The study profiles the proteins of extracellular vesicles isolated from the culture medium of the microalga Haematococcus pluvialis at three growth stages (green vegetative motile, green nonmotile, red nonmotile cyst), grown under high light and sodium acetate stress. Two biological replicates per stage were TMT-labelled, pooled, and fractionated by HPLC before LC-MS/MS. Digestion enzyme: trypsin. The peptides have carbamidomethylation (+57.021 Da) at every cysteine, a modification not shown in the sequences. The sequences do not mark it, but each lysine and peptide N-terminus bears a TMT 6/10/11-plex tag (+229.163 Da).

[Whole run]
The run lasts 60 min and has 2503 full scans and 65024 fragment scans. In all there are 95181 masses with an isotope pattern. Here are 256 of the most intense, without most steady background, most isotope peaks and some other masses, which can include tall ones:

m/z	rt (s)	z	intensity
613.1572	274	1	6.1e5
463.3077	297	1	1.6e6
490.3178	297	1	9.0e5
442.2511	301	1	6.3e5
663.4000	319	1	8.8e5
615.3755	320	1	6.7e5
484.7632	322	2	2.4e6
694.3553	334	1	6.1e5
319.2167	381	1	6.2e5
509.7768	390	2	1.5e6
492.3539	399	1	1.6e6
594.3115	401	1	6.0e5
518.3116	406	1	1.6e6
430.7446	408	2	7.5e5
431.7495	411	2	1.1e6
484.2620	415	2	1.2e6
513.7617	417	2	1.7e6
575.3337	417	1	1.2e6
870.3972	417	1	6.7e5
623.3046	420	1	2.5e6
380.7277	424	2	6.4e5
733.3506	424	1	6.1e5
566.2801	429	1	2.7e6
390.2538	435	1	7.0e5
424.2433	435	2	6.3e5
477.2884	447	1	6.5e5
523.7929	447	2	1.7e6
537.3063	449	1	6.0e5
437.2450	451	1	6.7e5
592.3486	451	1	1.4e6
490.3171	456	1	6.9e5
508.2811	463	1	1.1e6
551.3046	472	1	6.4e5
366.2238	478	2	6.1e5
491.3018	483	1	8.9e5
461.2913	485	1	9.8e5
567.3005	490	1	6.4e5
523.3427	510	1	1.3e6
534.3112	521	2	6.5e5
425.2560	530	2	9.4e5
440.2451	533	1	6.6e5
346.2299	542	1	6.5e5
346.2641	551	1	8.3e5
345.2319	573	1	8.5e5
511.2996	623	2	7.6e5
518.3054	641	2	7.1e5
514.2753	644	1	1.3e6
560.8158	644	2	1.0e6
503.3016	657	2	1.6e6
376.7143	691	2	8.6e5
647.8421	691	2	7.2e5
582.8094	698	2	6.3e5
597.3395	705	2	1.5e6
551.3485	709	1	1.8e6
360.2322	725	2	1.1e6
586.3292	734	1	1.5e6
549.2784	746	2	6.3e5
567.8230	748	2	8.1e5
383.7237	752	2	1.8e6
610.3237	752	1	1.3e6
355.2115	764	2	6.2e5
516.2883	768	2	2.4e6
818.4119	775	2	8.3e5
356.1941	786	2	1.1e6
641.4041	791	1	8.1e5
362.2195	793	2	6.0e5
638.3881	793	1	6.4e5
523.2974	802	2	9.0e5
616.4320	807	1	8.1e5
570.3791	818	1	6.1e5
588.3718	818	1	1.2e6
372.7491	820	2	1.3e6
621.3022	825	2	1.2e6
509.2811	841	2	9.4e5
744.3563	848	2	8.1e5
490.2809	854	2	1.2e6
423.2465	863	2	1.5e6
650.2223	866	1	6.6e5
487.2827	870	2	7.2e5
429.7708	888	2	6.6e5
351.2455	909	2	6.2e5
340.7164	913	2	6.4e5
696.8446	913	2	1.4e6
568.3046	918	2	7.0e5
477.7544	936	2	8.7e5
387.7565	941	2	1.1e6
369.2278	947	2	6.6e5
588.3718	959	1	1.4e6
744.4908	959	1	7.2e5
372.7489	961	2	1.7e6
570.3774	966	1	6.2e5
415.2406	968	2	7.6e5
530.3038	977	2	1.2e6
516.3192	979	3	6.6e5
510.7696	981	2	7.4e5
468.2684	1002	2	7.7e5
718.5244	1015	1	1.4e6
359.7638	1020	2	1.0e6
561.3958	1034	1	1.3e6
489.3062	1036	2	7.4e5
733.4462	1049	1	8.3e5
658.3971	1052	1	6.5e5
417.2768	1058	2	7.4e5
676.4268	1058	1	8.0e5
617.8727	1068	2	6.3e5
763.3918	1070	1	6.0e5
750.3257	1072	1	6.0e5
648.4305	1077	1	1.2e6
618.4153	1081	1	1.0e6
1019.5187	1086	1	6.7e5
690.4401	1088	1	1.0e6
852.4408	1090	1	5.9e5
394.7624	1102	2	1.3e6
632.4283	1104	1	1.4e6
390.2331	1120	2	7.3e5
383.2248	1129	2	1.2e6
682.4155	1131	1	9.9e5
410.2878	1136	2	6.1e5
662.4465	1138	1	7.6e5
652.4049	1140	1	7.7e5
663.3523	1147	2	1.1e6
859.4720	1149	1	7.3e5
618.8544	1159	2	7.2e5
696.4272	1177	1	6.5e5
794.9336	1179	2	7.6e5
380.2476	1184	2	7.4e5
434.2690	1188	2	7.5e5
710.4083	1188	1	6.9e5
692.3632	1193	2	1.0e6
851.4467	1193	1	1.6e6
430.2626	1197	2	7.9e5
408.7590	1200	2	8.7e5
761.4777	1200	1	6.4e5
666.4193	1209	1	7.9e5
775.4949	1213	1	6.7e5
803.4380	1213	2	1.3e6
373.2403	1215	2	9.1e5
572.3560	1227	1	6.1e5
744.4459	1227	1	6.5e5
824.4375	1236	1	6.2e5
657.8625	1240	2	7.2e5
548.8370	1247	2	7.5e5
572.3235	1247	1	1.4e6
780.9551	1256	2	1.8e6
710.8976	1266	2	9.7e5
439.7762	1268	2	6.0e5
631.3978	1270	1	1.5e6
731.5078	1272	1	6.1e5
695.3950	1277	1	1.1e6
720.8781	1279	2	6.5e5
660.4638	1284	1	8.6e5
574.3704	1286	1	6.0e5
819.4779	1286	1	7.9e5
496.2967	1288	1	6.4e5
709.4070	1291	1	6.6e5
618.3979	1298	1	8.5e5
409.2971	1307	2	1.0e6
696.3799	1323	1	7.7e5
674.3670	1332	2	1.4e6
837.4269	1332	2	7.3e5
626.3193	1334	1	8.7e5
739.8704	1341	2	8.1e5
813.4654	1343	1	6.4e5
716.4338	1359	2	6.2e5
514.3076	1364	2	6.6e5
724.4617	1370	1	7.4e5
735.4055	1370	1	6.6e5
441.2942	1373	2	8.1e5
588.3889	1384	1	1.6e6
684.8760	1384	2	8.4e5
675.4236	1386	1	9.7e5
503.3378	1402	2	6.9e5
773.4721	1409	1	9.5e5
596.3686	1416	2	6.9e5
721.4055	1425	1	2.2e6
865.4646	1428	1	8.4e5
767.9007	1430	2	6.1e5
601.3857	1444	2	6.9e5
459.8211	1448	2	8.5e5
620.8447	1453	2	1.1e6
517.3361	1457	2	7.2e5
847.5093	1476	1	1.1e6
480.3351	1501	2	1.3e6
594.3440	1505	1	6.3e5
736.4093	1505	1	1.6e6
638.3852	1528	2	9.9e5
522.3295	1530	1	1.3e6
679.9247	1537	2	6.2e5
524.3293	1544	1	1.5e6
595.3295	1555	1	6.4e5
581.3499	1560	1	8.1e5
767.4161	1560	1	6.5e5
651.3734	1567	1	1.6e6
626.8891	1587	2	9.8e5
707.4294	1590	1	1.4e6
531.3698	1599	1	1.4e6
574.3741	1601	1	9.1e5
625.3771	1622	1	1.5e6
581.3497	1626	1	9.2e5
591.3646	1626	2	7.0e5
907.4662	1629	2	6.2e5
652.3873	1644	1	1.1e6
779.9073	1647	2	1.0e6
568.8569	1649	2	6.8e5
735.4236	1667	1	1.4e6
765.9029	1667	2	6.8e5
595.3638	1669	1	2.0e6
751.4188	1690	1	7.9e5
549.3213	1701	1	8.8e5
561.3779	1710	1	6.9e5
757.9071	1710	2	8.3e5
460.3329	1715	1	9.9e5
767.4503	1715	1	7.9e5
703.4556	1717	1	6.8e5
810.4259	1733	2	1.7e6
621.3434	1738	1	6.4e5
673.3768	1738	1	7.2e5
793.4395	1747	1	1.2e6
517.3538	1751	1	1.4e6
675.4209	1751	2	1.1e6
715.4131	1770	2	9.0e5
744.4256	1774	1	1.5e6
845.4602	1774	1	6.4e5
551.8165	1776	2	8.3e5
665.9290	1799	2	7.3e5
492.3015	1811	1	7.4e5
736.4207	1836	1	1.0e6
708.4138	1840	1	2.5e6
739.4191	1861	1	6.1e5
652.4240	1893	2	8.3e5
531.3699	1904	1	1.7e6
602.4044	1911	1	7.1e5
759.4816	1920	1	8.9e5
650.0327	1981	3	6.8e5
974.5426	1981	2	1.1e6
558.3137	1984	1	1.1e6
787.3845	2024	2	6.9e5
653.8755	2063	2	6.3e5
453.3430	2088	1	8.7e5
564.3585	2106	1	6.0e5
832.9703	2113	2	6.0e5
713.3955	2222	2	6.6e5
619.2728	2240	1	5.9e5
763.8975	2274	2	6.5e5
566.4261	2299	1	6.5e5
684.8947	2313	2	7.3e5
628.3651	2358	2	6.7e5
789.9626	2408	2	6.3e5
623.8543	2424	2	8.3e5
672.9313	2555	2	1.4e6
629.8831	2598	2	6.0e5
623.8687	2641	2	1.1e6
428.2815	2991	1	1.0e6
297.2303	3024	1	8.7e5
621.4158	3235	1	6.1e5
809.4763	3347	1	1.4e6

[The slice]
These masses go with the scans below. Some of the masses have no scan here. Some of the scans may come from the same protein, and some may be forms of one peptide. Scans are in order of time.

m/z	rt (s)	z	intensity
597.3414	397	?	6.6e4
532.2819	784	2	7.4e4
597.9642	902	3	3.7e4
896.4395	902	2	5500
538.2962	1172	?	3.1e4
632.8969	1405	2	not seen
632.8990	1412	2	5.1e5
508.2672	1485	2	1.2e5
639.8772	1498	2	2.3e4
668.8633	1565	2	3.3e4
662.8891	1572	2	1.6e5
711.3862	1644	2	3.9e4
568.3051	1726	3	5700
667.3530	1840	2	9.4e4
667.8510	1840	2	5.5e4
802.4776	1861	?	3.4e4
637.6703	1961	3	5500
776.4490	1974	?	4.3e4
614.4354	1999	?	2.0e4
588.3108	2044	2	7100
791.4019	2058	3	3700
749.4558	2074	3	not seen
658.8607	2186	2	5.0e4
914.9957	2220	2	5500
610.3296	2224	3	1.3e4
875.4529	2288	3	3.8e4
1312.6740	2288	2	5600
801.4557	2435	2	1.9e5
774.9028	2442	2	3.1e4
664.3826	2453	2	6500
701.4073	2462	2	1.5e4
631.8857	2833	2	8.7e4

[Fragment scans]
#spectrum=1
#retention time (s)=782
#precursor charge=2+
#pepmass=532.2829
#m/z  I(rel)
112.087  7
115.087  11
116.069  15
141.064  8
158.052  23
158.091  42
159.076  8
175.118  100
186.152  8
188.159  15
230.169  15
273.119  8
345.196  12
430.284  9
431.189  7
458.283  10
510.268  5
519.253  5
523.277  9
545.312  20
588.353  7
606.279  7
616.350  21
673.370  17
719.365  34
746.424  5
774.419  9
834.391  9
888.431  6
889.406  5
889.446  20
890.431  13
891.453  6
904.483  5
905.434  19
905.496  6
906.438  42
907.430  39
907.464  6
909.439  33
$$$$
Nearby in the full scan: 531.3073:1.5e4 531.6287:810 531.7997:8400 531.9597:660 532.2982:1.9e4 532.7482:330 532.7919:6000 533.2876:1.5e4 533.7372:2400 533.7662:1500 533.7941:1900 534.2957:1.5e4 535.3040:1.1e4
Assignments:
| m/z | ion |
|---|---|
| 175.118 | y1 |
| 519.253 | y5 |
| 606.279 | y6 |
| 719.365 | y7 |
| 345.196 | b1 |
| 458.283 | b2 |
| 545.312 | b3 |
| 616.350 | b4 |
| 673.370 | b5 |
| 774.419 | b6 |
| 889.446 | b7 |
| 158.091 | y1-17 |
| 273.119 | y2-17 |
| 431.189 | y4-17 |
| 430.284 | a2 |
| 588.353 | a4 |
| 746.424 | a6 |
| 523.277 | p-18^2+ |
| 141.064 | internal SA-18 |
| 159.076 | internal SA |
| 112.087 | imm. R-17 |
| 230.169 | whole tag |
Best match: DLSAGTDR (confidence 0.99)
Source protein: Aldo_ket_red domain-containing protein (HaLaN_04283, A0A699YGH3, Haematococcus lacustris)

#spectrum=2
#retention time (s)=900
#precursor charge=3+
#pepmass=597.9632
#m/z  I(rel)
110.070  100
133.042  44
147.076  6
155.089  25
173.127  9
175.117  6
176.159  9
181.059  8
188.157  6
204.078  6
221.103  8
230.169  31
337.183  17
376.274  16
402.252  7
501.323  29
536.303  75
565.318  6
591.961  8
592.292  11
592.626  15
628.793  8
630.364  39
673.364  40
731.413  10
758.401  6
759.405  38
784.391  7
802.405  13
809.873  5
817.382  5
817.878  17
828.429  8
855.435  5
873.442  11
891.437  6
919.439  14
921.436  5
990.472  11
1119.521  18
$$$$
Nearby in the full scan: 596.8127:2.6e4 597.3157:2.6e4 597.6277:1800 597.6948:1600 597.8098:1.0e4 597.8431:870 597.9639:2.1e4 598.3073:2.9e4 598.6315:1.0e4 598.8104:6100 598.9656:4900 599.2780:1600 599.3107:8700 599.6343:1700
Assignments:
| m/z | ion |
|---|---|
| 376.274 | y1 |
| 536.303 | y2 |
| 673.364 | y3 |
| 337.183 | y3^2+ |
| 802.405 | y4 |
| 873.442 | y5 |
| 402.252 | b2 |
| 501.323 | b3 |
| 630.364 | b4 |
| 759.405 | b5 |
| 919.439 | b6 |
| 990.472 | b7 |
| 1119.521 | b8 |
| 628.793 | b9^2+ |
| 784.391 | y4-18 |
| 855.435 | y5-18 |
| 731.413 | a5 |
| 891.437 | a6 |
| 591.961 | p-18^3+ |
| 592.292 | p-17^3+ |
| 110.070 | imm. H |
| 133.042 | imm. C(cam) |
| 230.169 | whole tag |
| 592.626 | p-17^3+ M+1 |
Best match: ATVEECAEHCK (confidence 0.99)
Source protein: Apple domain-containing protein (HaLaN_07600, A0A699YZE4, Haematococcus lacustris)

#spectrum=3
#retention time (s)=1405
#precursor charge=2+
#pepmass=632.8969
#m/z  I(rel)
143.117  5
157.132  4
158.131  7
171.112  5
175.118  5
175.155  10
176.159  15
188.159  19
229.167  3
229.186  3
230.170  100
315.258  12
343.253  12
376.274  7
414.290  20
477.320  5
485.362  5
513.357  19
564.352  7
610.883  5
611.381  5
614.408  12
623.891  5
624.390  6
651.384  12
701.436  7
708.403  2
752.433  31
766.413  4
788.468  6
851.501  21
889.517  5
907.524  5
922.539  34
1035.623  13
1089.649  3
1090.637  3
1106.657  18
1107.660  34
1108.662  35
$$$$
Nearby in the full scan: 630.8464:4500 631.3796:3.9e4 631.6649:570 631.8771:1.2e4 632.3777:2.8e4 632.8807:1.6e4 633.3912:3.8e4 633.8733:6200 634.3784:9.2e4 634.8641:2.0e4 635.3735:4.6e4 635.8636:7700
Assignments:
| m/z | ion |
|---|---|
| 376.274 | y1 |
| 477.320 | y2 |
| 564.352 | y3 |
| 651.384 | y4 |
| 752.433 | y5 |
| 851.501 | y6 |
| 922.539 | y7 |
| 343.253 | b1 |
| 414.290 | b2 |
| 513.357 | b3 |
| 614.408 | b4 |
| 701.436 | b5 |
| 788.468 | b6 |
| 889.517 | b7 |
| 315.258 | a1 |
| 485.362 | a3 |
| 623.891 | p-18^2+ |
| 143.117 | internal AV-28 |
| 171.112 | internal AV |
| 230.170 | whole tag |
| 624.390 | p-18^2+ M+1 |
Best match: IAVTSSTK (confidence 0.99)
Source protein: Component of cytosolic 80S ribosome and 60S large subunit (HaLaN_20485, A0A699ZVZ8, Haematococcus lacustris)

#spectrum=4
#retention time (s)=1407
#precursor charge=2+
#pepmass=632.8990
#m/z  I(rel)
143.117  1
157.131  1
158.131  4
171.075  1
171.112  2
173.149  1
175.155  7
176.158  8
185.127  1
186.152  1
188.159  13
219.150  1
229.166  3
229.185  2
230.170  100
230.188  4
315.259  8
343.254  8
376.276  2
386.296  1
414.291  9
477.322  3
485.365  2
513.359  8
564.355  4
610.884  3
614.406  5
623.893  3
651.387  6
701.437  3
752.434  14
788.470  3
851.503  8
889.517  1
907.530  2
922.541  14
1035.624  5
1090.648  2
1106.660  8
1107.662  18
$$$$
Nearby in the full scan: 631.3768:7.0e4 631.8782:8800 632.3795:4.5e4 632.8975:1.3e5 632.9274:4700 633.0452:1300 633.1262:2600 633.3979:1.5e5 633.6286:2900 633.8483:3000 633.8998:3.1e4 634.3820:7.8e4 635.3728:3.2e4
The same precursor as scan 3 and at about the same time. Shared peaks include that scan's b7, y1, y2, y3, y4, y5, y6 and y7.
Assignments:
| m/z | ion |
|---|---|
| 376.276 | y1 |
| 477.322 | y2 |
| 564.355 | y3 |
| 651.387 | y4 |
| 752.434 | y5 |
| 851.503 | y6 |
| 922.541 | y7 |
| 343.254 | b1 |
| 414.291 | b2 |
| 513.359 | b3 |
| 614.406 | b4 |
| 701.437 | b5 |
| 788.470 | b6 |
| 889.517 | b7 |
| 315.259 | a1 |
| 386.296 | a2 |
| 485.365 | a3 |
| 623.893 | p-18^2+ |
| 230.170 | whole tag |
Best match: IAVTSSTK (confidence 0.99)
Source protein: Component of cytosolic 80S ribosome and 60S large subunit (HaLaN_20485, A0A699ZVZ8, Haematococcus lacustris)

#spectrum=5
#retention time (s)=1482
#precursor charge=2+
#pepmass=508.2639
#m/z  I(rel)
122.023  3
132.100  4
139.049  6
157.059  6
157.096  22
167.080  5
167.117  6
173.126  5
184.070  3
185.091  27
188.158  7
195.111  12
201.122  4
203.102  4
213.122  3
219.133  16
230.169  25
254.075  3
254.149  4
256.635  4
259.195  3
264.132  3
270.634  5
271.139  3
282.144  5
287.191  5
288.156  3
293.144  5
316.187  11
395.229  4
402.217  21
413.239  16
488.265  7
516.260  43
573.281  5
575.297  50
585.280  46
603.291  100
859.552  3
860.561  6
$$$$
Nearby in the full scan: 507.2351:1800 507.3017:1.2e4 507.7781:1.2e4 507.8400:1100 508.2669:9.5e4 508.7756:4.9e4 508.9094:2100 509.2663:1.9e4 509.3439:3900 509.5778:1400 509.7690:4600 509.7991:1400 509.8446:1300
Assignments:
| m/z | ion |
|---|---|
| 132.100 | y1 |
| 219.133 | y2 |
| 316.187 | y3 |
| 413.239 | y4 |
| 287.191 | b1 |
| 402.217 | b2 |
| 516.260 | b3 |
| 603.291 | b4 |
| 201.122 | y2-18 |
| 395.229 | y4-18 |
| 585.280 | b4-18 |
| 259.195 | a1 |
| 488.265 | a3 |
| 575.297 | a4 |
| 157.096 | internal SP-28 |
| 167.080 | internal SP-18 |
| 167.117 | internal PP-28 |
| 185.091 | internal SP |
| 195.111 | internal PP |
| 264.132 | internal SPP-18 |
| 282.144 | internal SPP |
| 230.169 | whole tag |
Best match: GDNSPPSL (confidence 0.99)
Source protein: Cyanobacterial aminoacyl-tRNA synthetase CAAD domain-containing protein (HaLaN_10459, A0A699YXN3, Haematococcus lacustris)

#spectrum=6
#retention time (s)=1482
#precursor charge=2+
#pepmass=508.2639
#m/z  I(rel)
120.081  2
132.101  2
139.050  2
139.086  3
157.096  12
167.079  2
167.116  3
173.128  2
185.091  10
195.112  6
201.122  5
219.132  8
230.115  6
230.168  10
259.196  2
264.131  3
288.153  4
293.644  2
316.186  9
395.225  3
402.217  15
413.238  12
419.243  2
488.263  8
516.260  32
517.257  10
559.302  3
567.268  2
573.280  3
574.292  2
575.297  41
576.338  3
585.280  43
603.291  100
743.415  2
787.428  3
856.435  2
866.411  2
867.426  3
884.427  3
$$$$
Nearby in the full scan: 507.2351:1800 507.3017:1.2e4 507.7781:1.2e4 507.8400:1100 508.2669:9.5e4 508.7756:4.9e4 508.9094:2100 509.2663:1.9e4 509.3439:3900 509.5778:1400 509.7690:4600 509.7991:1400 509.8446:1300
Same precursor as scan 5 and at about the same time. Shared peaks include that scan's b2, b3, b4, y1, y2, y3 and y4.
Assignments:
| m/z | ion |
|---|---|
| 132.101 | y1 |
| 219.132 | y2 |
| 316.186 | y3 |
| 413.238 | y4 |
| 402.217 | b2 |
| 516.260 | b3 |
| 603.291 | b4 |
| 884.427 | b7 |
| 201.122 | y2-18 |
| 395.225 | y4-18 |
| 585.280 | b4-18 |
| 866.411 | b7-18 |
| 259.196 | a1 |
| 488.263 | a3 |
| 575.297 | a4 |
| 856.435 | a7 |
| 157.096 | internal SP-28 |
| 167.079 | internal SP-18 |
| 167.116 | internal PP-28 |
| 185.091 | internal SP |
| 195.112 | internal PP |
| 230.168 | whole tag |
Best match: GDNSPPSL (confidence 0.99)
Source protein: Cyanobacterial aminoacyl-tRNA synthetase CAAD domain-containing protein (HaLaN_10459, A0A699YXN3, Haematococcus lacustris)

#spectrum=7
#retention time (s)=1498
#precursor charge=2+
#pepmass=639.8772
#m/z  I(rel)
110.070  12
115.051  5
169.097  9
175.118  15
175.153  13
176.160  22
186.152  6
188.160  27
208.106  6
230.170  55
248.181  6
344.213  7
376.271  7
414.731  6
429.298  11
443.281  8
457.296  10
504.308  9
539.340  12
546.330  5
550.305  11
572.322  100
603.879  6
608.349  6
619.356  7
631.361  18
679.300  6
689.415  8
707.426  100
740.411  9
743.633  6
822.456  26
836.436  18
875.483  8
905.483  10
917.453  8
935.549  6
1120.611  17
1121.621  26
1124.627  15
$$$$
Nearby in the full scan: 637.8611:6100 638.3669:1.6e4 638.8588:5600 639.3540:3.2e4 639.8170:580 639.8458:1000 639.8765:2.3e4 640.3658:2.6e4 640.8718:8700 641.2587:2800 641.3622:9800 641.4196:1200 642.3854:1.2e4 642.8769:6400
Assignments:
| m/z | ion |
|---|---|
| 376.271 | y1 |
| 539.340 | y2 |
| 707.426 | y4 |
| 822.456 | y5 |
| 935.549 | y6 |
| 344.213 | b1 |
| 457.296 | b2 |
| 572.322 | b3 |
| 740.411 | b5 |
| 689.415 | y4-18 |
| 429.298 | a2 |
| 631.361 | p-17^2+ |
| 169.097 | internal PA |
| 230.170 | whole tag |
Best match: NIDPAYK (confidence 0.70)
Source protein: PCI domain-containing protein (HaLaN_18859, A0A699ZS03, Haematococcus lacustris), if the peptide is right

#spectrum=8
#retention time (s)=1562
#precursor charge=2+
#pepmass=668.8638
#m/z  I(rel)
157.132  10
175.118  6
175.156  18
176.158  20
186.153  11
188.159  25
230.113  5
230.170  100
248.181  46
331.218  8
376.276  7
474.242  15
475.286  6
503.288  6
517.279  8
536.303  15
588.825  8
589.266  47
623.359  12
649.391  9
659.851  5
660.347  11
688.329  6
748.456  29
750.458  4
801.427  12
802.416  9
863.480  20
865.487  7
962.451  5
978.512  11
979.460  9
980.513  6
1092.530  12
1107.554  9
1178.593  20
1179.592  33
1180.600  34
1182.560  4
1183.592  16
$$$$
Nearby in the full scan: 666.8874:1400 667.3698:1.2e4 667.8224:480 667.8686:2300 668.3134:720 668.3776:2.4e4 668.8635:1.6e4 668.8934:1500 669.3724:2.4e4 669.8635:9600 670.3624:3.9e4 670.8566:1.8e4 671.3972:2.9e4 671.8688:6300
Assignments:
| m/z | ion |
|---|---|
| 376.276 | y1 |
| 536.303 | y2 |
| 649.391 | y3 |
| 748.456 | y4 |
| 863.480 | y5 |
| 978.512 | y6 |
| 474.242 | b2 |
| 589.266 | b3 |
| 688.329 | b4 |
| 801.427 | b5 |
| 331.218 | a1 |
| 659.851 | p-18^2+ |
| 660.347 | p-17^2+ |
| 230.170 | whole tag |
Best match: EDDVLCK (confidence 0.99)
Source protein: 20 kDa chaperonin, chloroplastic (HaLaN_16361, A0A699ZK98, Haematococcus lacustris)

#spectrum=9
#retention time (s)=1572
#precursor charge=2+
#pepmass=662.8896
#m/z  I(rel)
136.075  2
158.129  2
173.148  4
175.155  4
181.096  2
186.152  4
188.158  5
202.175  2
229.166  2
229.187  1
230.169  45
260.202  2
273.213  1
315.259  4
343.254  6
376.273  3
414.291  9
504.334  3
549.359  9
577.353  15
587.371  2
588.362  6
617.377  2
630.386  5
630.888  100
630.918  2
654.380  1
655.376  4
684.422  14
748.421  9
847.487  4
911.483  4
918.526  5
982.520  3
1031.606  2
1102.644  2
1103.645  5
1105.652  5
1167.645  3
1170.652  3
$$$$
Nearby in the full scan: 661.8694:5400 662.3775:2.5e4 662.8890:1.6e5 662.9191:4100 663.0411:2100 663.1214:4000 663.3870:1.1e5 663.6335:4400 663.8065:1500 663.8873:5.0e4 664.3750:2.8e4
Assignments:
| m/z | ion |
|---|---|
| 376.273 | y1 |
| 504.334 | y2 |
| 748.421 | y4 |
| 911.483 | y5 |
| 982.520 | y6 |
| 343.254 | b1 |
| 414.291 | b2 |
| 577.353 | b3 |
| 587.371 | y3-64 |
| 684.422 | y4-64 |
| 847.487 | y5-64 |
| 918.526 | y6-64 |
| 315.259 | a1 |
| 549.359 | a3 |
| 630.888 | p-64^2+ |
| 654.380 | p-17^2+ |
| 136.075 | imm. Y |
| 230.169 | whole tag |
Best match: LAYPM(ox)QK (confidence 0.99)
Source protein: Plastid ribosomal protein S6 (HaLaN_21433, A0A699ZYF2, Haematococcus lacustris)

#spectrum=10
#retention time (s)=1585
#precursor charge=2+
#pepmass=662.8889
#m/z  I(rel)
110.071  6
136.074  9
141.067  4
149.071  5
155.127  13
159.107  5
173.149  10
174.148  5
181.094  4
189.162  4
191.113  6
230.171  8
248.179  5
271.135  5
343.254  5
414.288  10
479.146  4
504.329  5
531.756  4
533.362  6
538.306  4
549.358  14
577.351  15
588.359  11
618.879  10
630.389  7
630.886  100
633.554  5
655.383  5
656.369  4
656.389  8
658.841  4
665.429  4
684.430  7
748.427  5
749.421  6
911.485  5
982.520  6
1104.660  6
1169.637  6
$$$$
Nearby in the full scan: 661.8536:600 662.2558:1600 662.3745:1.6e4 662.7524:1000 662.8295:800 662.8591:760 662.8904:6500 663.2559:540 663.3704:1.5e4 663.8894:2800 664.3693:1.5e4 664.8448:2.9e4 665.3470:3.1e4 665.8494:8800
Same precursor as scan 9 and at about the same time. The peaks in common include that scan's b1, b2, b3, y2, y4, y5 and y6.
Assignments:
| m/z | ion |
|---|---|
| 504.329 | y2 |
| 748.427 | y4 |
| 911.485 | y5 |
| 982.520 | y6 |
| 343.254 | b1 |
| 414.288 | b2 |
| 577.351 | b3 |
| 656.389 | b4-18 |
| 549.358 | a3 |
| 630.886 | p-64^2+ |
| 136.074 | imm. Y |
| 230.171 | whole tag |
Best match: LAYPM(ox)QK (confidence 0.95)
Source protein: Plastid ribosomal protein S6 (HaLaN_21433, A0A699ZYF2, Haematococcus lacustris)

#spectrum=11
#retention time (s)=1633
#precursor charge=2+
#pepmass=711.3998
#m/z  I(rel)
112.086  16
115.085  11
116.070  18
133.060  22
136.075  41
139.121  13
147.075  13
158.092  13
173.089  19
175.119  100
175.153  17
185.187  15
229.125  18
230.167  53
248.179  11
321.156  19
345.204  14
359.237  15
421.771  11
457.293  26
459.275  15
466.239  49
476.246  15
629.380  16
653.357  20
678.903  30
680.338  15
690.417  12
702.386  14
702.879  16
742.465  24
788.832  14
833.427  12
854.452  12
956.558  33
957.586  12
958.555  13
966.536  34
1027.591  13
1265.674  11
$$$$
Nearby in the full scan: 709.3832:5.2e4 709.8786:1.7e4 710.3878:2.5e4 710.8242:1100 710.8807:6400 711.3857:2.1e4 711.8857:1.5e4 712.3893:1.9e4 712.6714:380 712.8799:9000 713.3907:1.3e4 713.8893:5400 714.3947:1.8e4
Assignments:
| m/z | ion |
|---|---|
| 175.119 | y1 |
| 466.239 | y4 |
| 680.338 | y6 |
| 459.275 | b2 |
| 629.380 | b4 |
| 742.465 | b5 |
| 956.558 | b7 |
| 1027.591 | b8 |
| 158.092 | y1-17 |
| 321.156 | y2-17 |
| 702.386 | p-18^2+ |
| 702.879 | p-17^2+ |
| 112.086 | imm. R-17 |
| 136.075 | imm. Y |
Best match: QTAVIVDAGYR (confidence 0.99)
Source protein: Uncharacterized protein (HaLaN_21895, A0A699ZX19, Haematococcus lacustris)

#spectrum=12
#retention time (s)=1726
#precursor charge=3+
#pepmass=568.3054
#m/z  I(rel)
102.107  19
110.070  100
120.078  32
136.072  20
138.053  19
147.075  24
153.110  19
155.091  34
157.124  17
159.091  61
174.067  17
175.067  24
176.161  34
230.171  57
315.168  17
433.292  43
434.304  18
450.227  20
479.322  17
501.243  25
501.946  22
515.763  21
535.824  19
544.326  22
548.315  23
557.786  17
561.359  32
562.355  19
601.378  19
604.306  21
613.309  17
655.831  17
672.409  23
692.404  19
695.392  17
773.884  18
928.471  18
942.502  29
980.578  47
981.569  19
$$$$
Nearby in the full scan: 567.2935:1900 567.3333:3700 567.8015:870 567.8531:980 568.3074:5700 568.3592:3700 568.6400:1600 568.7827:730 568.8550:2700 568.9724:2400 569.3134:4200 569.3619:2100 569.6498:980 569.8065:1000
Assignments:
| m/z | ion |
|---|---|
| 433.292 | y2 |
| 561.359 | y3 |
| 928.471 | y6 |
| 557.786 | y7^2+ |
| 544.326 | y3-17 |
| 110.070 | imm. H |
| 159.091 | imm. W |
| 230.171 | whole tag |
Best match: VM(ox)IWDDHQGK (confidence 0.90)
Source protein: WD repeat domain phosphoinositide-interacting protein 3 (HaLaN_03441, A0A699YEA7, Haematococcus lacustris)

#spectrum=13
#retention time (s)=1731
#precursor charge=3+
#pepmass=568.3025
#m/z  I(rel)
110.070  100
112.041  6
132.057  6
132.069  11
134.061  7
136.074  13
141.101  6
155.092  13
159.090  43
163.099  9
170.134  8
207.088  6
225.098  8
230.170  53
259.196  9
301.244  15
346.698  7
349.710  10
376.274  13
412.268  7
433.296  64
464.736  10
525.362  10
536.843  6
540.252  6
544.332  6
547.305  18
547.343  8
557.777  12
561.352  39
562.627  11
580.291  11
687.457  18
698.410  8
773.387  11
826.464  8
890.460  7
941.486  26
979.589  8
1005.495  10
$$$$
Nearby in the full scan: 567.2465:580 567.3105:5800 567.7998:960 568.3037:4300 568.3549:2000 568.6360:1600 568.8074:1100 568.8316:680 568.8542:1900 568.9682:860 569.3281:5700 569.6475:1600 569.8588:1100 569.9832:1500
Same precursor as scan 12 and at about the same time. Shared peaks include that scan's y2, y3 and y7^2+.
Assignments:
| m/z | ion |
|---|---|
| 376.274 | y1 |
| 433.296 | y2 |
| 561.352 | y3 |
| 698.410 | y4 |
| 349.710 | y4^2+ |
| 464.736 | y6^2+ |
| 557.777 | y7^2+ |
| 890.460 | b5 |
| 1005.495 | b6 |
| 544.332 | y3-17 |
| 826.464 | b5-64 |
| 941.486 | b6-64 |
| 301.244 | a1 |
| 562.627 | p-17^3+ |
| 110.070 | imm. H |
| 159.090 | imm. W |
| 230.170 | whole tag |
Best match: VM(ox)IWDDHQGK (confidence 0.99)
Source protein: WD repeat domain phosphoinositide-interacting protein 3 (HaLaN_03441, A0A699YEA7, Haematococcus lacustris)

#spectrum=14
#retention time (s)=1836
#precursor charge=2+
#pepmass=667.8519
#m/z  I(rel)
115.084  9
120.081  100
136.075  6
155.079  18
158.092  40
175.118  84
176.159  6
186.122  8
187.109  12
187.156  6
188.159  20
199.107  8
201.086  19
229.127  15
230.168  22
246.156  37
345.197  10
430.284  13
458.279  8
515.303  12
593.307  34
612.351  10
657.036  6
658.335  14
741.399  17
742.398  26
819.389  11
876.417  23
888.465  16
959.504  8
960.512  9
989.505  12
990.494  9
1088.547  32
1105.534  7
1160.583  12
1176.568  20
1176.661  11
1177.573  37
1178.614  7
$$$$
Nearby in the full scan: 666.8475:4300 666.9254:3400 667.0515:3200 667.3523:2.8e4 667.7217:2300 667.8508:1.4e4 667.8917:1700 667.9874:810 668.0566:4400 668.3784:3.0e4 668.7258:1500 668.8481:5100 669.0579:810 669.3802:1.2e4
Assignments:
| m/z | ion |
|---|---|
| 175.118 | y1 |
| 246.156 | y2 |
| 593.307 | y5 |
| 819.389 | y7 |
| 876.417 | y8 |
| 989.505 | y9 |
| 345.197 | b1 |
| 458.279 | b2 |
| 515.303 | b3 |
| 612.351 | b4 |
| 741.399 | b5 |
| 888.465 | b6 |
| 959.504 | b7 |
| 1088.547 | b8 |
| 158.092 | y1-17 |
| 229.127 | y2-17 |
| 430.284 | a2 |
| 201.086 | internal AE |
| 120.081 | imm. F |
| 230.168 | whole tag |
| 742.398 | b5 M+1 |
| 960.512 | b7 M+1 |
Best match: DLGPEFAEAR as its M+1 isotope (confidence 0.99)
Source protein: Lipase_3 domain-containing protein (HaLaN_10530, A0A699Z5U6, Haematococcus lacustris)

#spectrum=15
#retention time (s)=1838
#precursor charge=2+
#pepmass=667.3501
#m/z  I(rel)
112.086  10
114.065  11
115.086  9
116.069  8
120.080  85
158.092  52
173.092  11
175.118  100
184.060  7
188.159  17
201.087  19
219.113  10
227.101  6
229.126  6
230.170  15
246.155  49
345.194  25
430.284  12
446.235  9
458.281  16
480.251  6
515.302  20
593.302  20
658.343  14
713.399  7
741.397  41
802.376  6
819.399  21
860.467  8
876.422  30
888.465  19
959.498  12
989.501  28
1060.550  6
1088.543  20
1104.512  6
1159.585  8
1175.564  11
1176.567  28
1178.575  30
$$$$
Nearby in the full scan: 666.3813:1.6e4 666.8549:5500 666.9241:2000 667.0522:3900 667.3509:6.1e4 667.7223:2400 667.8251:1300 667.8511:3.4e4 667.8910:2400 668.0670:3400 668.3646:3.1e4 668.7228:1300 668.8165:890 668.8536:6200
Assignments:
| m/z | ion |
|---|---|
| 175.118 | y1 |
| 246.155 | y2 |
| 446.235 | y4 |
| 593.302 | y5 |
| 819.399 | y7 |
| 876.422 | y8 |
| 989.501 | y9 |
| 345.194 | b1 |
| 458.281 | b2 |
| 515.302 | b3 |
| 741.397 | b5 |
| 888.465 | b6 |
| 959.498 | b7 |
| 1088.543 | b8 |
| 1159.585 | b9 |
| 158.092 | y1-17 |
| 229.126 | y2-17 |
| 802.376 | y7-17 |
| 430.284 | a2 |
| 713.399 | a5 |
| 860.467 | a6 |
| 1060.550 | a8 |
| 658.343 | p-18^2+ |
| 173.092 | internal AE-28 |
| 201.087 | internal AE |
| 219.113 | internal FA |
| 227.101 | internal PE |
| 112.086 | imm. R-17 |
| 120.080 | imm. F |
| 230.170 | whole tag |
Best match: DLGPEFAEAR (confidence 0.99)
Source protein: Lipase_3 domain-containing protein (HaLaN_10530, A0A699Z5U6, Haematococcus lacustris)

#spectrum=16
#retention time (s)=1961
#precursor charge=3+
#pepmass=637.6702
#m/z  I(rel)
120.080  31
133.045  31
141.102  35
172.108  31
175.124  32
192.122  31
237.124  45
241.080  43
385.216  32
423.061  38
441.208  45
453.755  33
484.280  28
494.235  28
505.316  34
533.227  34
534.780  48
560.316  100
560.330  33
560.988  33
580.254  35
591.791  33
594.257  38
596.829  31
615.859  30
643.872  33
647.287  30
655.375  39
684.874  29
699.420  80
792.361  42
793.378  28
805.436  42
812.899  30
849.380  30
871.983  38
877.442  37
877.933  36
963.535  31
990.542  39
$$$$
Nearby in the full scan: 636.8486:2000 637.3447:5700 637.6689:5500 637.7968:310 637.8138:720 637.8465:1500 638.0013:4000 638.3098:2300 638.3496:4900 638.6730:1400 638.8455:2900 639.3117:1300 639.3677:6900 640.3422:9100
Assignments:
| m/z | ion |
|---|---|
| 805.436 | y6 |
| 120.080 | imm. F |
Best match: FGEVMDVVIVRDM(ox)R (confidence 0.20) / CIGELSFRSQ(deam)ASAVR (confidence 0.10) / CIGELSFRSQASAVR as its M+1 isotope (confidence 0.10)

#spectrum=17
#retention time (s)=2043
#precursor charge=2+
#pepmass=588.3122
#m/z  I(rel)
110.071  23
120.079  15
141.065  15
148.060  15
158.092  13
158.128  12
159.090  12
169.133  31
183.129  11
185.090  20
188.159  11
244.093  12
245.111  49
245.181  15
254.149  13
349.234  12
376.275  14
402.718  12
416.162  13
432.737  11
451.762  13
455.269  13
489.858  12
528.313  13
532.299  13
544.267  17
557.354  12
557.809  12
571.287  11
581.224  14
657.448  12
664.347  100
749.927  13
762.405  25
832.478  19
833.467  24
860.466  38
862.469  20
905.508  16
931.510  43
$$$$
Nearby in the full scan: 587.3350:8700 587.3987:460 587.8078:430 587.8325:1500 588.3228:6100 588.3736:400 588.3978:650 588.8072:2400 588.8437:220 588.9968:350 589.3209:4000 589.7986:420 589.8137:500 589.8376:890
Assignments:
| m/z | ion |
|---|---|
| 148.060 | y1 |
| 245.111 | y2 |
| 664.347 | b4 |
| 860.466 | b6 |
| 931.510 | b7 |
| 254.149 | internal GPV |
| 120.079 | imm. F |
Best match: FTEGPVAPE (confidence 0.95)
Source protein: Apple domain-containing protein (HaLaN_07600, A0A699YZE4, Haematococcus lacustris)

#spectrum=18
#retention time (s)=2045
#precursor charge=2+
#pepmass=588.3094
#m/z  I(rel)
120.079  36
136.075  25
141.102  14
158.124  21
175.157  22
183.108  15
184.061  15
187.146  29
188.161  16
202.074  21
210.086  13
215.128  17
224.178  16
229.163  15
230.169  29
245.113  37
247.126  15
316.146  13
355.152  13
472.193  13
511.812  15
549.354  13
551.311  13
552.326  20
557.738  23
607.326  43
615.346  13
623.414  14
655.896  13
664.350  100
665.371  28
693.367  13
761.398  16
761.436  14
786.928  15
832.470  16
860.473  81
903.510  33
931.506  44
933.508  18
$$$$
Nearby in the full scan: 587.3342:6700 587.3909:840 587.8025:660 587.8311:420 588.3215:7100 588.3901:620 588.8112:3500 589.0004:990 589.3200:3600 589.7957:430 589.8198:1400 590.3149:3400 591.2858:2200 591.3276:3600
Same precursor as scan 17 and at about the same time. Recurring here: that scan's b4, b6, b7 and y2.
Assignments:
| m/z | ion |
|---|---|
| 245.113 | y2 |
| 316.146 | y3 |
| 607.326 | b3 |
| 664.350 | b4 |
| 761.398 | b5 |
| 860.473 | b6 |
| 931.506 | b7 |
| 832.470 | a6 |
| 903.510 | a7 |
| 120.079 | imm. F |
| 230.169 | whole tag |
Best match: FTEGPVAPE (confidence 0.98)
Source protein: Apple domain-containing protein (HaLaN_07600, A0A699YZE4, Haematococcus lacustris)

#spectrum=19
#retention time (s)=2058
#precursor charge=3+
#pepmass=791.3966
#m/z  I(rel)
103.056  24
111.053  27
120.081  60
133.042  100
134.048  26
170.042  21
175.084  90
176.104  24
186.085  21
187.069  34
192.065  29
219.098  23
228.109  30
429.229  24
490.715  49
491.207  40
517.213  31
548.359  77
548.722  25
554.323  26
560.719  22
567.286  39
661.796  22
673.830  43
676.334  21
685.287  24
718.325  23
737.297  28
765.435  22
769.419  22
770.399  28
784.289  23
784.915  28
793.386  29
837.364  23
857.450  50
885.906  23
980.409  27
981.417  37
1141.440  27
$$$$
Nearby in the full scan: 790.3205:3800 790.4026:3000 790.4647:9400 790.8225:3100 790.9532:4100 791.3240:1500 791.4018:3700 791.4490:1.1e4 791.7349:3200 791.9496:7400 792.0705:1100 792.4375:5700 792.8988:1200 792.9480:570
Assignments:
| m/z | ion |
|---|---|
| 548.359 | y3 |
| 857.450 | b6 |
| 676.334 | y11-17^2+ |
| 120.081 | imm. F |
Best match: EQAADLFETEGSTSEATK (confidence 0.50)
Source protein: Alpha-soluble NSF attachment protein (HaLaN_16766, A0A699ZJL2, Haematococcus lacustris), if the peptide is right

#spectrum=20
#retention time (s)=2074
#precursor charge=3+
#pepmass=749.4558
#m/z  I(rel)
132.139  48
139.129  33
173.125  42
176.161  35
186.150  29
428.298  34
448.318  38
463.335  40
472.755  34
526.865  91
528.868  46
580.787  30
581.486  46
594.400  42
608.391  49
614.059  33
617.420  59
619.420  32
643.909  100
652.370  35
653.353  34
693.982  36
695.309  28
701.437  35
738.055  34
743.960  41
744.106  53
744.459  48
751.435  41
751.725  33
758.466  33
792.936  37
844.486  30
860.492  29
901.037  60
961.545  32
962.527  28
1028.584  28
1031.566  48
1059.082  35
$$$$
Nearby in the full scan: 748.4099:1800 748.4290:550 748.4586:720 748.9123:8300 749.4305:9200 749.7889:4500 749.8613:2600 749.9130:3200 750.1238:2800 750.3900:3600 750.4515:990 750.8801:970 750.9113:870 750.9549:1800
Assignments:
| m/z | ion |
|---|---|
| 617.420 | y4 |
| 1031.566 | y8 |
| 526.865 | b6^2+ |
| 608.391 | b7^2+ |
| 643.909 | b8^2+ |
Best match: KGPLVVYANNN(deam)GIAK (confidence 0.20) / KGPLVVYAN(deam)NNGIAK (confidence 0.05)
Source protein: Component of cytosolic 80S ribosome and 60S large subunit (HaLaN_20485, A0A699ZVZ8, Haematococcus lacustris), if the peptide is right

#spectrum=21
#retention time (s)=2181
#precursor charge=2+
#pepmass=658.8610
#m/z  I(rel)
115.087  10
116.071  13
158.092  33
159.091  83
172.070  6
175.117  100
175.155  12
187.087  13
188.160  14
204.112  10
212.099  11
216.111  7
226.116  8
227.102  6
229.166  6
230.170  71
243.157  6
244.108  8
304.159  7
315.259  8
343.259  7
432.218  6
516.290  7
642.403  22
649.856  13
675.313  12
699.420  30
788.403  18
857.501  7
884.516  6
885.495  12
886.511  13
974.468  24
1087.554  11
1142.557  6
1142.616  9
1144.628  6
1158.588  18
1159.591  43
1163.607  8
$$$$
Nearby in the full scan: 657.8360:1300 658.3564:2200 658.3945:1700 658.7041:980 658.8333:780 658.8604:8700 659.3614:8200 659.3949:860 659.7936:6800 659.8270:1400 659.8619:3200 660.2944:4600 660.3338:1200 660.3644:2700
Assignments:
| m/z | ion |
|---|---|
| 175.117 | y1 |
| 304.159 | y2 |
| 432.218 | y3 |
| 675.313 | y5 |
| 788.403 | y6 |
| 974.468 | y8 |
| 343.259 | b1 |
| 642.403 | b4 |
| 699.420 | b5 |
| 885.495 | b6 |
| 1142.616 | b8 |
| 158.092 | y1-17 |
| 315.259 | a1 |
| 857.501 | a6 |
| 649.856 | p-18^2+ |
| 216.111 | internal GW-28 |
| 244.108 | internal GW |
| 159.091 | imm. W |
| 230.170 | whole tag |
Best match: LGELGWQER (confidence 0.99)
Source protein: NAD(P)-bd_dom domain-containing protein (HaLaN_26525, A0A6A0A6E5, Haematococcus lacustris)

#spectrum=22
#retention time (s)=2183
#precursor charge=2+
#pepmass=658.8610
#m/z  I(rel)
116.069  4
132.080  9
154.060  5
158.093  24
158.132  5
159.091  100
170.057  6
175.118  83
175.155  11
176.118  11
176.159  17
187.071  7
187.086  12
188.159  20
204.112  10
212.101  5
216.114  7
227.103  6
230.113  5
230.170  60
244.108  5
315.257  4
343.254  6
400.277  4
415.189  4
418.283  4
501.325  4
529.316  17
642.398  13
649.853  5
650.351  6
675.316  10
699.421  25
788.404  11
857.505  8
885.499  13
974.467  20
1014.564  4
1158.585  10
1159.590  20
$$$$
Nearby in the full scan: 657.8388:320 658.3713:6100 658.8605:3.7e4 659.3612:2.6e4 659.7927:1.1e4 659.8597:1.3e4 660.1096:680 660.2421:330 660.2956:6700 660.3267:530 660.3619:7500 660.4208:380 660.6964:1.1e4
Same precursor as scan 21 and at about the same time. The peaks in common include that scan's b1, b4, b5, b6, y1, y5, y6 and y8.
Assignments:
| m/z | ion |
|---|---|
| 175.118 | y1 |
| 675.316 | y5 |
| 788.404 | y6 |
| 974.467 | y8 |
| 343.254 | b1 |
| 400.277 | b2 |
| 529.316 | b3 |
| 642.398 | b4 |
| 699.421 | b5 |
| 885.499 | b6 |
| 158.093 | y1-17 |
| 415.189 | y3-17 |
| 315.257 | a1 |
| 501.325 | a3 |
| 857.505 | a6 |
| 649.853 | p-18^2+ |
| 650.351 | p-17^2+ |
| 187.071 | internal GE |
| 216.114 | internal GW-28 |
| 244.108 | internal GW |
| 159.091 | imm. W |
| 230.170 | whole tag |
Best match: LGELGWQER (confidence 0.99)
Source protein: NAD(P)-bd_dom domain-containing protein (HaLaN_26525, A0A6A0A6E5, Haematococcus lacustris)

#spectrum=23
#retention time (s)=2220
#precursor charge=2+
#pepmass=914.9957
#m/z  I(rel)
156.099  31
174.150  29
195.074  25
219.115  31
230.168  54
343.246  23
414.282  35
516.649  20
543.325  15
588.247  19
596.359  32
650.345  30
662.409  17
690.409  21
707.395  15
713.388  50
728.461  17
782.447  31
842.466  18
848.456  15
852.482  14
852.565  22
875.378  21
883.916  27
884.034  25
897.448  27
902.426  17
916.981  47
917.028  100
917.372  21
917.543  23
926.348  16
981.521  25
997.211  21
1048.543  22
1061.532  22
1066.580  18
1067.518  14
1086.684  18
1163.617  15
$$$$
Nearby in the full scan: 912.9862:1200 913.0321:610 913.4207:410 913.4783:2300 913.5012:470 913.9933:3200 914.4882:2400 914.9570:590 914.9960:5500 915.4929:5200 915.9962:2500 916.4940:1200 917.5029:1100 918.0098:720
Assignments:
| m/z | ion |
|---|---|
| 596.359 | y3 |
| 852.482 | y6 |
| 981.521 | y7 |
| 543.325 | b3 |
| 690.409 | b4 |
| 848.456 | b6 |
| 1048.543 | b8 |
| 707.395 | y4-17 |
| 662.409 | a4 |
| 230.168 | whole tag |
Best match: IAEFSAEAGQYGK (confidence 0.99)
Source protein: Alpha-soluble NSF attachment protein (HaLaN_16766, A0A699ZJL2, Haematococcus lacustris)

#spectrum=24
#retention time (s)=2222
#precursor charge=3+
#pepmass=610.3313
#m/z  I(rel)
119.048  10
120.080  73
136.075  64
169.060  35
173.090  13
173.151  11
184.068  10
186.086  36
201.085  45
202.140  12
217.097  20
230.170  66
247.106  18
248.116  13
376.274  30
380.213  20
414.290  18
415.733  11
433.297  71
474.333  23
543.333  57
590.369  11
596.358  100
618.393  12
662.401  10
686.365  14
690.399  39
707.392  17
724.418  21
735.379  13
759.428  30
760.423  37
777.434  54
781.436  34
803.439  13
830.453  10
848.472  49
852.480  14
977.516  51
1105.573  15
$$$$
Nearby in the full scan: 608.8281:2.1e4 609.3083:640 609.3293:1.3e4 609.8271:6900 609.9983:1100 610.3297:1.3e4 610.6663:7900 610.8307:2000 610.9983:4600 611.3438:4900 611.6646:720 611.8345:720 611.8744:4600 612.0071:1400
Same neutral mass as scan 23, in a different charge state and at about the same time. Recurring here: scan 23's b3, b4, b6, y3 and y6.
Assignments:
| m/z | ion |
|---|---|
| 376.274 | y1 |
| 433.297 | y2 |
| 596.358 | y3 |
| 724.418 | y4 |
| 781.436 | y5 |
| 852.480 | y6 |
| 414.290 | b2 |
| 543.333 | b3 |
| 690.399 | b4 |
| 777.434 | b5 |
| 848.472 | b6 |
| 977.516 | b7 |
| 1105.573 | b9 |
| 707.392 | y4-17 |
| 759.428 | b5-18 |
| 830.453 | b6-18 |
| 173.090 | internal AE-28 |
| 186.086 | internal GQ |
| 201.085 | internal AE |
| 120.080 | imm. F |
| 136.075 | imm. Y |
| 230.170 | whole tag |
Best match: IAEFSAEAGQYGK (confidence 0.99)
Source protein: Alpha-soluble NSF attachment protein (HaLaN_16766, A0A699ZJL2, Haematococcus lacustris)

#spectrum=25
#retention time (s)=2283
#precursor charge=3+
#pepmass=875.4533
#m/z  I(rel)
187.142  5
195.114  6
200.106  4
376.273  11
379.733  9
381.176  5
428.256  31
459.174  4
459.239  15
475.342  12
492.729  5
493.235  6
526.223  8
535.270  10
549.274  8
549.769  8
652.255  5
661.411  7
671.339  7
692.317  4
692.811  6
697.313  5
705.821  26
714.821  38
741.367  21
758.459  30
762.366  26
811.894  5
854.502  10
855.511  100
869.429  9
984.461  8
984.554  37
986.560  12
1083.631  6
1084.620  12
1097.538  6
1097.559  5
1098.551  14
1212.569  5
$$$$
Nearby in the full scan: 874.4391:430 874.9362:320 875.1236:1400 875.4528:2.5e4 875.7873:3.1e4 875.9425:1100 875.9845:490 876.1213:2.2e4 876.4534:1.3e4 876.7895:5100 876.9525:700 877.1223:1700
Assignments:
| m/z | ion |
|---|---|
| 376.273 | y1 |
| 475.342 | y2 |
| 661.411 | y4 |
| 758.459 | y5 |
| 379.733 | y5^2+ |
| 855.511 | y6 |
| 428.256 | y6^2+ |
| 984.554 | y7 |
| 1083.631 | y8 |
| 459.239 | b2 |
| 741.367 | b5 |
| 869.429 | b6 |
| 984.461 | b7 |
| 1097.538 | b8 |
| 1212.569 | b9 |
| 195.114 | internal PP |
| 381.176 | internal PPAD |
| 459.174 | internal DIDD |
| 526.223 | internal PNAQD |
Best match: DNPNAQDIDDTLVEPPADVK (confidence 0.99)
Source protein: Uncharacterized protein (HaLaN_08755, A0A699YUP7, Haematococcus lacustris)

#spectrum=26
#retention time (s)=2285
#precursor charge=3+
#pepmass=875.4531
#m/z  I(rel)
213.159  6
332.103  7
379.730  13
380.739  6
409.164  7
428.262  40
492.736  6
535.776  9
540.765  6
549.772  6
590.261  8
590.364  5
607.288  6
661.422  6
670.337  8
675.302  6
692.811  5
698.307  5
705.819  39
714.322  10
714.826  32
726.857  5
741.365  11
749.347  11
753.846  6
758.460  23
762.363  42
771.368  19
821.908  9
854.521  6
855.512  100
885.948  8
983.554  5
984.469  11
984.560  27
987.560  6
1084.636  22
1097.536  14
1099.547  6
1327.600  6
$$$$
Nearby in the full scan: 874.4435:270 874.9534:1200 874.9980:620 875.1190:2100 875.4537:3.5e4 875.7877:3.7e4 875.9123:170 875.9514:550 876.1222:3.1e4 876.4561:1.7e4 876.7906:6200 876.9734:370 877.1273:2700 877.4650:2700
Same precursor as scan 25 and at about the same time. Shared peaks include scan 25's b5, b7, b8, y5, y5^2+, y6, y6^2+ and y7.
Assignments:
| m/z | ion |
|---|---|
| 590.364 | y3 |
| 758.460 | y5 |
| 379.730 | y5^2+ |
| 855.512 | y6 |
| 428.262 | y6^2+ |
| 984.560 | y7 |
| 670.337 | b4 |
| 741.365 | b5 |
| 984.469 | b7 |
| 1097.536 | b8 |
| 1327.600 | b10 |
| 213.159 | internal LV |
Best match: DNPNAQDIDDTLVEPPADVK (confidence 0.90)
Source protein: Uncharacterized protein (HaLaN_08755, A0A699YUP7, Haematococcus lacustris)

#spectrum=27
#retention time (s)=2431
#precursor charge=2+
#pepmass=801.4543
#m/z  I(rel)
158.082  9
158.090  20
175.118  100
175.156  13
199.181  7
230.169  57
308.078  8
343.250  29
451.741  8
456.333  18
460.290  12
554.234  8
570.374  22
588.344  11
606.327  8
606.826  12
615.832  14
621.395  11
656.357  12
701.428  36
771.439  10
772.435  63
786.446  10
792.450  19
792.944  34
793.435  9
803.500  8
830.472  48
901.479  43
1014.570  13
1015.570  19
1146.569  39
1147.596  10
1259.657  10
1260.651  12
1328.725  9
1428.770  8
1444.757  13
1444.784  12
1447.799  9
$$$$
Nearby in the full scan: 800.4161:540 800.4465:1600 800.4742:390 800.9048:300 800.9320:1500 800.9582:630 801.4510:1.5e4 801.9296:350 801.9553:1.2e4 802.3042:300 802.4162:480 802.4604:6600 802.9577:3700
Assignments:
| m/z | ion |
|---|---|
| 175.118 | y1 |
| 460.290 | y4 |
| 588.344 | y5 |
| 701.428 | y6 |
| 830.472 | y7 |
| 1146.569 | y10 |
| 1259.657 | y11 |
| 343.250 | b1 |
| 456.333 | b2 |
| 570.374 | b3 |
| 772.435 | b5 |
| 901.479 | b6 |
| 1014.570 | b7 |
| 1328.725 | b10 |
| 158.090 | y1-17 |
| 792.450 | p-18^2+ |
| 792.944 | p-17^2+ |
| 230.169 | whole tag |
| 1260.651 | y11 M+1 |
Best match: LINSDEIQSVVR (confidence 0.99)
Source protein: Component of cytosolic 80S ribosome and 60S large subunit (HaLaN_20485, A0A699ZVZ8, Haematococcus lacustris)

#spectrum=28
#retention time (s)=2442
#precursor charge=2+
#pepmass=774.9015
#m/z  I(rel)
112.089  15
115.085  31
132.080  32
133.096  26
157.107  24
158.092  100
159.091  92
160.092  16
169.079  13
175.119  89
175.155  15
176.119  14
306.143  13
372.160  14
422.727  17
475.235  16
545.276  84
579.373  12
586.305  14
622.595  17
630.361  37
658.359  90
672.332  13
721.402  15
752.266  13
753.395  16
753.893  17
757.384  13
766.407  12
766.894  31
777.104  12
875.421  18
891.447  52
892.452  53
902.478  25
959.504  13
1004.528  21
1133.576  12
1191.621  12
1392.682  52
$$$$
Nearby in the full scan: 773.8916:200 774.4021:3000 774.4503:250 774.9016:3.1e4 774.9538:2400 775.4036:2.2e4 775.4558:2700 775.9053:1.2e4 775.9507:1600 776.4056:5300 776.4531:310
Assignments:
| m/z | ion |
|---|---|
| 175.119 | y1 |
| 891.447 | y7 |
| 1004.528 | y8 |
| 1133.576 | y9 |
| 545.276 | b3 |
| 658.359 | b4 |
| 902.478 | b6 |
| 959.504 | b7 |
| 157.107 | y1-18 |
| 158.092 | y1-17 |
| 630.361 | a4 |
| 306.143 | internal FGT |
| 159.091 | imm. W |
| 892.452 | y7 M+1 |
Best match: GEELPFGTQWR (confidence 0.90)
Source protein: Uncharacterized protein (HaLaN_31211, A0A6A0AJL7, Haematococcus lacustris)

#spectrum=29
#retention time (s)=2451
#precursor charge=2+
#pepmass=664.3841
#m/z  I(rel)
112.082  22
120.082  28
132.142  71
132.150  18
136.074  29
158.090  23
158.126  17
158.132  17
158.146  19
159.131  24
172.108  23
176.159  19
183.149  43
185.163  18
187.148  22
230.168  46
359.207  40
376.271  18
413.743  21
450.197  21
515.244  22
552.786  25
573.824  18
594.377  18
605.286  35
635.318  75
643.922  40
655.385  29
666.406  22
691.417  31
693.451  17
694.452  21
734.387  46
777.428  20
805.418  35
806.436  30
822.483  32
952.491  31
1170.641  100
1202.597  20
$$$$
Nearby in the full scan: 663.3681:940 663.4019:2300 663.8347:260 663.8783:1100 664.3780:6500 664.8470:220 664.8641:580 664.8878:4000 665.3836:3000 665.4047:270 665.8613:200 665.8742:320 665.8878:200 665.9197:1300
Assignments:
| m/z | ion |
|---|---|
| 376.271 | y1 |
| 594.377 | y3 |
| 693.451 | y4 |
| 822.483 | y5 |
| 359.207 | b1 |
| 635.318 | b3 |
| 734.387 | b4 |
| 805.418 | b5 |
| 952.491 | b6 |
| 777.428 | a5 |
| 655.385 | p-18^2+ |
| 120.082 | imm. F |
| 230.168 | whole tag |
Best match: EFEVAFK (confidence 0.90)
Source protein: TPR_REGION domain-containing protein (HaLaN_24623, A0A6A0A3K6, Haematococcus lacustris)

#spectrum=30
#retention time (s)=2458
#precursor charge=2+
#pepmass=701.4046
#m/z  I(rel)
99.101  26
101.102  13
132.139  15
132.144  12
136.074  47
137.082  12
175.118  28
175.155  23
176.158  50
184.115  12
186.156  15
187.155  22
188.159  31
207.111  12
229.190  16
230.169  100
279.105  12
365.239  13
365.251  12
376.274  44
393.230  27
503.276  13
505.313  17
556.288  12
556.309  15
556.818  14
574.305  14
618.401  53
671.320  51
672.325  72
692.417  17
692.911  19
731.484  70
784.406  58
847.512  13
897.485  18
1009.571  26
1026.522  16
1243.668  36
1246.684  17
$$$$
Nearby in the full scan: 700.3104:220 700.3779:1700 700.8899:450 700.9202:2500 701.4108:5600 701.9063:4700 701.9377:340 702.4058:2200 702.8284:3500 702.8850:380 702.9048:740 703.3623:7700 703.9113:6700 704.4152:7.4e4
Assignments:
| m/z | ion |
|---|---|
| 376.274 | y1 |
| 505.313 | y2 |
| 618.401 | y3 |
| 731.484 | y4 |
| 1009.571 | y6 |
| 393.230 | b1 |
| 556.288 | b2 |
| 671.320 | b3 |
| 784.406 | b4 |
| 897.485 | b5 |
| 1026.522 | b6 |
| 365.239 | a1 |
| 136.074 | imm. Y |
| 230.169 | whole tag |
Best match: YYDILEK (confidence 0.98)
Source protein: RNA helicase (HaLaN_14222, A0A699Z7Z8, Haematococcus lacustris)

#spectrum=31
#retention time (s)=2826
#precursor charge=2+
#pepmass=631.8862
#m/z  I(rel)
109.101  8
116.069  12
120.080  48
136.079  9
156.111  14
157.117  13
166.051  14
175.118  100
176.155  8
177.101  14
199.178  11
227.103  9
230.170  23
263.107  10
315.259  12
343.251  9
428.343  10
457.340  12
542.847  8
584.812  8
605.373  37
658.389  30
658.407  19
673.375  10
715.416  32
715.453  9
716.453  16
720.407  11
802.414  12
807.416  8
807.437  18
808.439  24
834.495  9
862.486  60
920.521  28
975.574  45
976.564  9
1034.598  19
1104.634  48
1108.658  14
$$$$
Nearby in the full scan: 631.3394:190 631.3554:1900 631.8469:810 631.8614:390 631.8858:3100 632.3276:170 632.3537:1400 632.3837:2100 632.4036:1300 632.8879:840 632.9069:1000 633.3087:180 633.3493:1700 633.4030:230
Assignments:
| m/z | ion |
|---|---|
| 175.118 | y1 |
| 605.373 | y5 |
| 720.407 | y6 |
| 807.437 | y7 |
| 920.521 | y8 |
| 343.251 | b1 |
| 658.389 | b4 |
| 715.416 | b5 |
| 862.486 | b6 |
| 975.574 | b7 |
| 315.259 | a1 |
| 428.343 | a2 |
| 834.495 | a6 |
| 120.080 | imm. F |
| 230.170 | whole tag |
Best match: LISDGFIIR (confidence 0.99)
Source protein: Ribosomal protein L19 (HaLaN_19390, A0A699ZHC1, Haematococcus lacustris)

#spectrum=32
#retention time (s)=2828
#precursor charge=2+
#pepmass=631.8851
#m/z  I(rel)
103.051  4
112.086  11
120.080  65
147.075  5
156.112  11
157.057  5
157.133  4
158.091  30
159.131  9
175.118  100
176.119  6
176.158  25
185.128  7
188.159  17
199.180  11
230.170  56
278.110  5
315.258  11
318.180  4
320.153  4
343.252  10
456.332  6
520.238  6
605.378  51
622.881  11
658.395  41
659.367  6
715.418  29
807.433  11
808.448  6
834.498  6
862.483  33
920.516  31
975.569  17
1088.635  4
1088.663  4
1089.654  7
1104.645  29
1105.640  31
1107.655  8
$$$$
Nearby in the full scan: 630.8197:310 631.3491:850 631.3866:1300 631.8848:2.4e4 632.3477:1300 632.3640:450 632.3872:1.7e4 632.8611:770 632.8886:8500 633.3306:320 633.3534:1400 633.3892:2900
The same precursor as scan 31 and at about the same time. Shared peaks include that scan's b4, b5, b6, b7, y1, y5, y7 and y8.
Assignments:
| m/z | ion |
|---|---|
| 175.118 | y1 |
| 605.378 | y5 |
| 807.433 | y7 |
| 920.516 | y8 |
| 343.252 | b1 |
| 456.332 | b2 |
| 658.395 | b4 |
| 715.418 | b5 |
| 862.483 | b6 |
| 975.569 | b7 |
| 158.091 | y1-17 |
| 315.258 | a1 |
| 622.881 | p-18^2+ |
| 318.180 | internal GFI |
| 112.086 | imm. R-17 |
| 120.080 | imm. F |
| 230.170 | whole tag |
| 176.119 | y1 M+1 |
Best match: LISDGFIIR (confidence 0.99)
Source protein: Ribosomal protein L19 (HaLaN_19390, A0A699ZHC1, Haematococcus lacustris)

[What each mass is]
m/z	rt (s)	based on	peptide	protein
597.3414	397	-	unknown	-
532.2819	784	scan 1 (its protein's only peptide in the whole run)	DLSAGTDR	Aldo_ket_red domain-containing protein (A0A699YGH3) (rests on one peptide)
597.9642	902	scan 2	ATVEECAEHCK	Apple domain-containing protein (A0A699YZE4)
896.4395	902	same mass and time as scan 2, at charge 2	ATVEECAEHCK	Apple domain-containing protein (A0A699YZE4)
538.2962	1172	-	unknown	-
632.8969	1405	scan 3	IAVTSSTK	Component of cytosolic 80S ribosome and 60S large subunit (A0A699ZVZ8)
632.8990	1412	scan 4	IAVTSSTK	Component of cytosolic 80S ribosome and 60S large subunit (A0A699ZVZ8)
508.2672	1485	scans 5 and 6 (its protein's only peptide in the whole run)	GDNSPPSL	Cyanobacterial aminoacyl-tRNA synthetase CAAD domain-containing protein (A0A699YXN3) (rests on one peptide)
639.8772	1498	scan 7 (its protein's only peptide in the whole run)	NIDPAYK (uncertain)	PCI domain-containing protein (A0A699ZS03), if the peptide is right (rests on one peptide)
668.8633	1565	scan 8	EDDVLCK	20 kDa chaperonin, chloroplastic (A0A699ZK98)
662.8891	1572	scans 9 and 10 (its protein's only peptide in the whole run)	LAYPM(ox)QK	Plastid ribosomal protein S6 (A0A699ZYF2) (rests on one peptide)
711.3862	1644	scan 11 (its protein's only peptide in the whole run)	QTAVIVDAGYR	Uncharacterized protein (A0A699ZX19) (rests on one peptide)
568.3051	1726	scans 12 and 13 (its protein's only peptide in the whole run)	VM(ox)IWDDHQGK	WD repeat domain phosphoinositide-interacting protein 3 (A0A699YEA7) (rests on one peptide)
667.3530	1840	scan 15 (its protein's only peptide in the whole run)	DLGPEFAEAR	Lipase_3 domain-containing protein (A0A699Z5U6) (rests on one peptide)
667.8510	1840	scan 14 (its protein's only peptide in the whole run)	DLGPEFAEAR as its M+1 isotope	Lipase_3 domain-containing protein (A0A699Z5U6) (rests on one peptide)
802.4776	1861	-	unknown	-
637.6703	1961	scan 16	FGEVMDVVIVRDM(ox)R (only a guess)	-
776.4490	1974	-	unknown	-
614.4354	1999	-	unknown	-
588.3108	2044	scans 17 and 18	FTEGPVAPE	Apple domain-containing protein (A0A699YZE4)
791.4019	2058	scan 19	EQAADLFETEGSTSEATK (uncertain)	Alpha-soluble NSF attachment protein (A0A699ZJL2), if the peptide is right
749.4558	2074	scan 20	KGPLVVYANNN(deam)GIAK (only a guess)	Component of cytosolic 80S ribosome and 60S large subunit (A0A699ZVZ8), if the peptide is right
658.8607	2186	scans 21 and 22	LGELGWQER	NAD(P)-bd_dom domain-containing protein (A0A6A0A6E5)
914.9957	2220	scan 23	IAEFSAEAGQYGK	Alpha-soluble NSF attachment protein (A0A699ZJL2)
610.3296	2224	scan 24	IAEFSAEAGQYGK	Alpha-soluble NSF attachment protein (A0A699ZJL2)
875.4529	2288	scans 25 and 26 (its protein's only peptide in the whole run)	DNPNAQDIDDTLVEPPADVK	Uncharacterized protein (A0A699YUP7) (rests on one peptide)
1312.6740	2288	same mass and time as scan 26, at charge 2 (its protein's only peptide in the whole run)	DNPNAQDIDDTLVEPPADVK	Uncharacterized protein (A0A699YUP7) (rests on one peptide)
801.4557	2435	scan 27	LINSDEIQSVVR	Component of cytosolic 80S ribosome and 60S large subunit (A0A699ZVZ8)
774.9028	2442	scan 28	GEELPFGTQWR	Uncharacterized protein (A0A6A0AJL7)
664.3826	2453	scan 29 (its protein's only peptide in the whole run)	EFEVAFK	TPR_REGION domain-containing protein (A0A6A0A3K6) (rests on one peptide)
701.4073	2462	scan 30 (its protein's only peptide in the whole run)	YYDILEK	RNA helicase (A0A699Z7Z8) (rests on one peptide)
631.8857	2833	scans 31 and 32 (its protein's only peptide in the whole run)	LISDGFIIR	Ribosomal protein L19 (A0A699ZHC1) (rests on one peptide)

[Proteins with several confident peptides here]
- Scans 2, 17 and 18: 2 peptides of Apple domain-containing protein (HaLaN_07600, A0A699YZE4, Haematococcus lacustris). These scans cover residues 35-45 and 89-97 of its 103 residues.
- Scans 3, 4 and 27: 2 peptides of Component of cytosolic 80S ribosome and 60S large subunit (HaLaN_20485, A0A699ZVZ8, Haematococcus lacustris). These scans cover residues 198-209 and 245-252 of its 312 residues. Scan 20 may belong here too.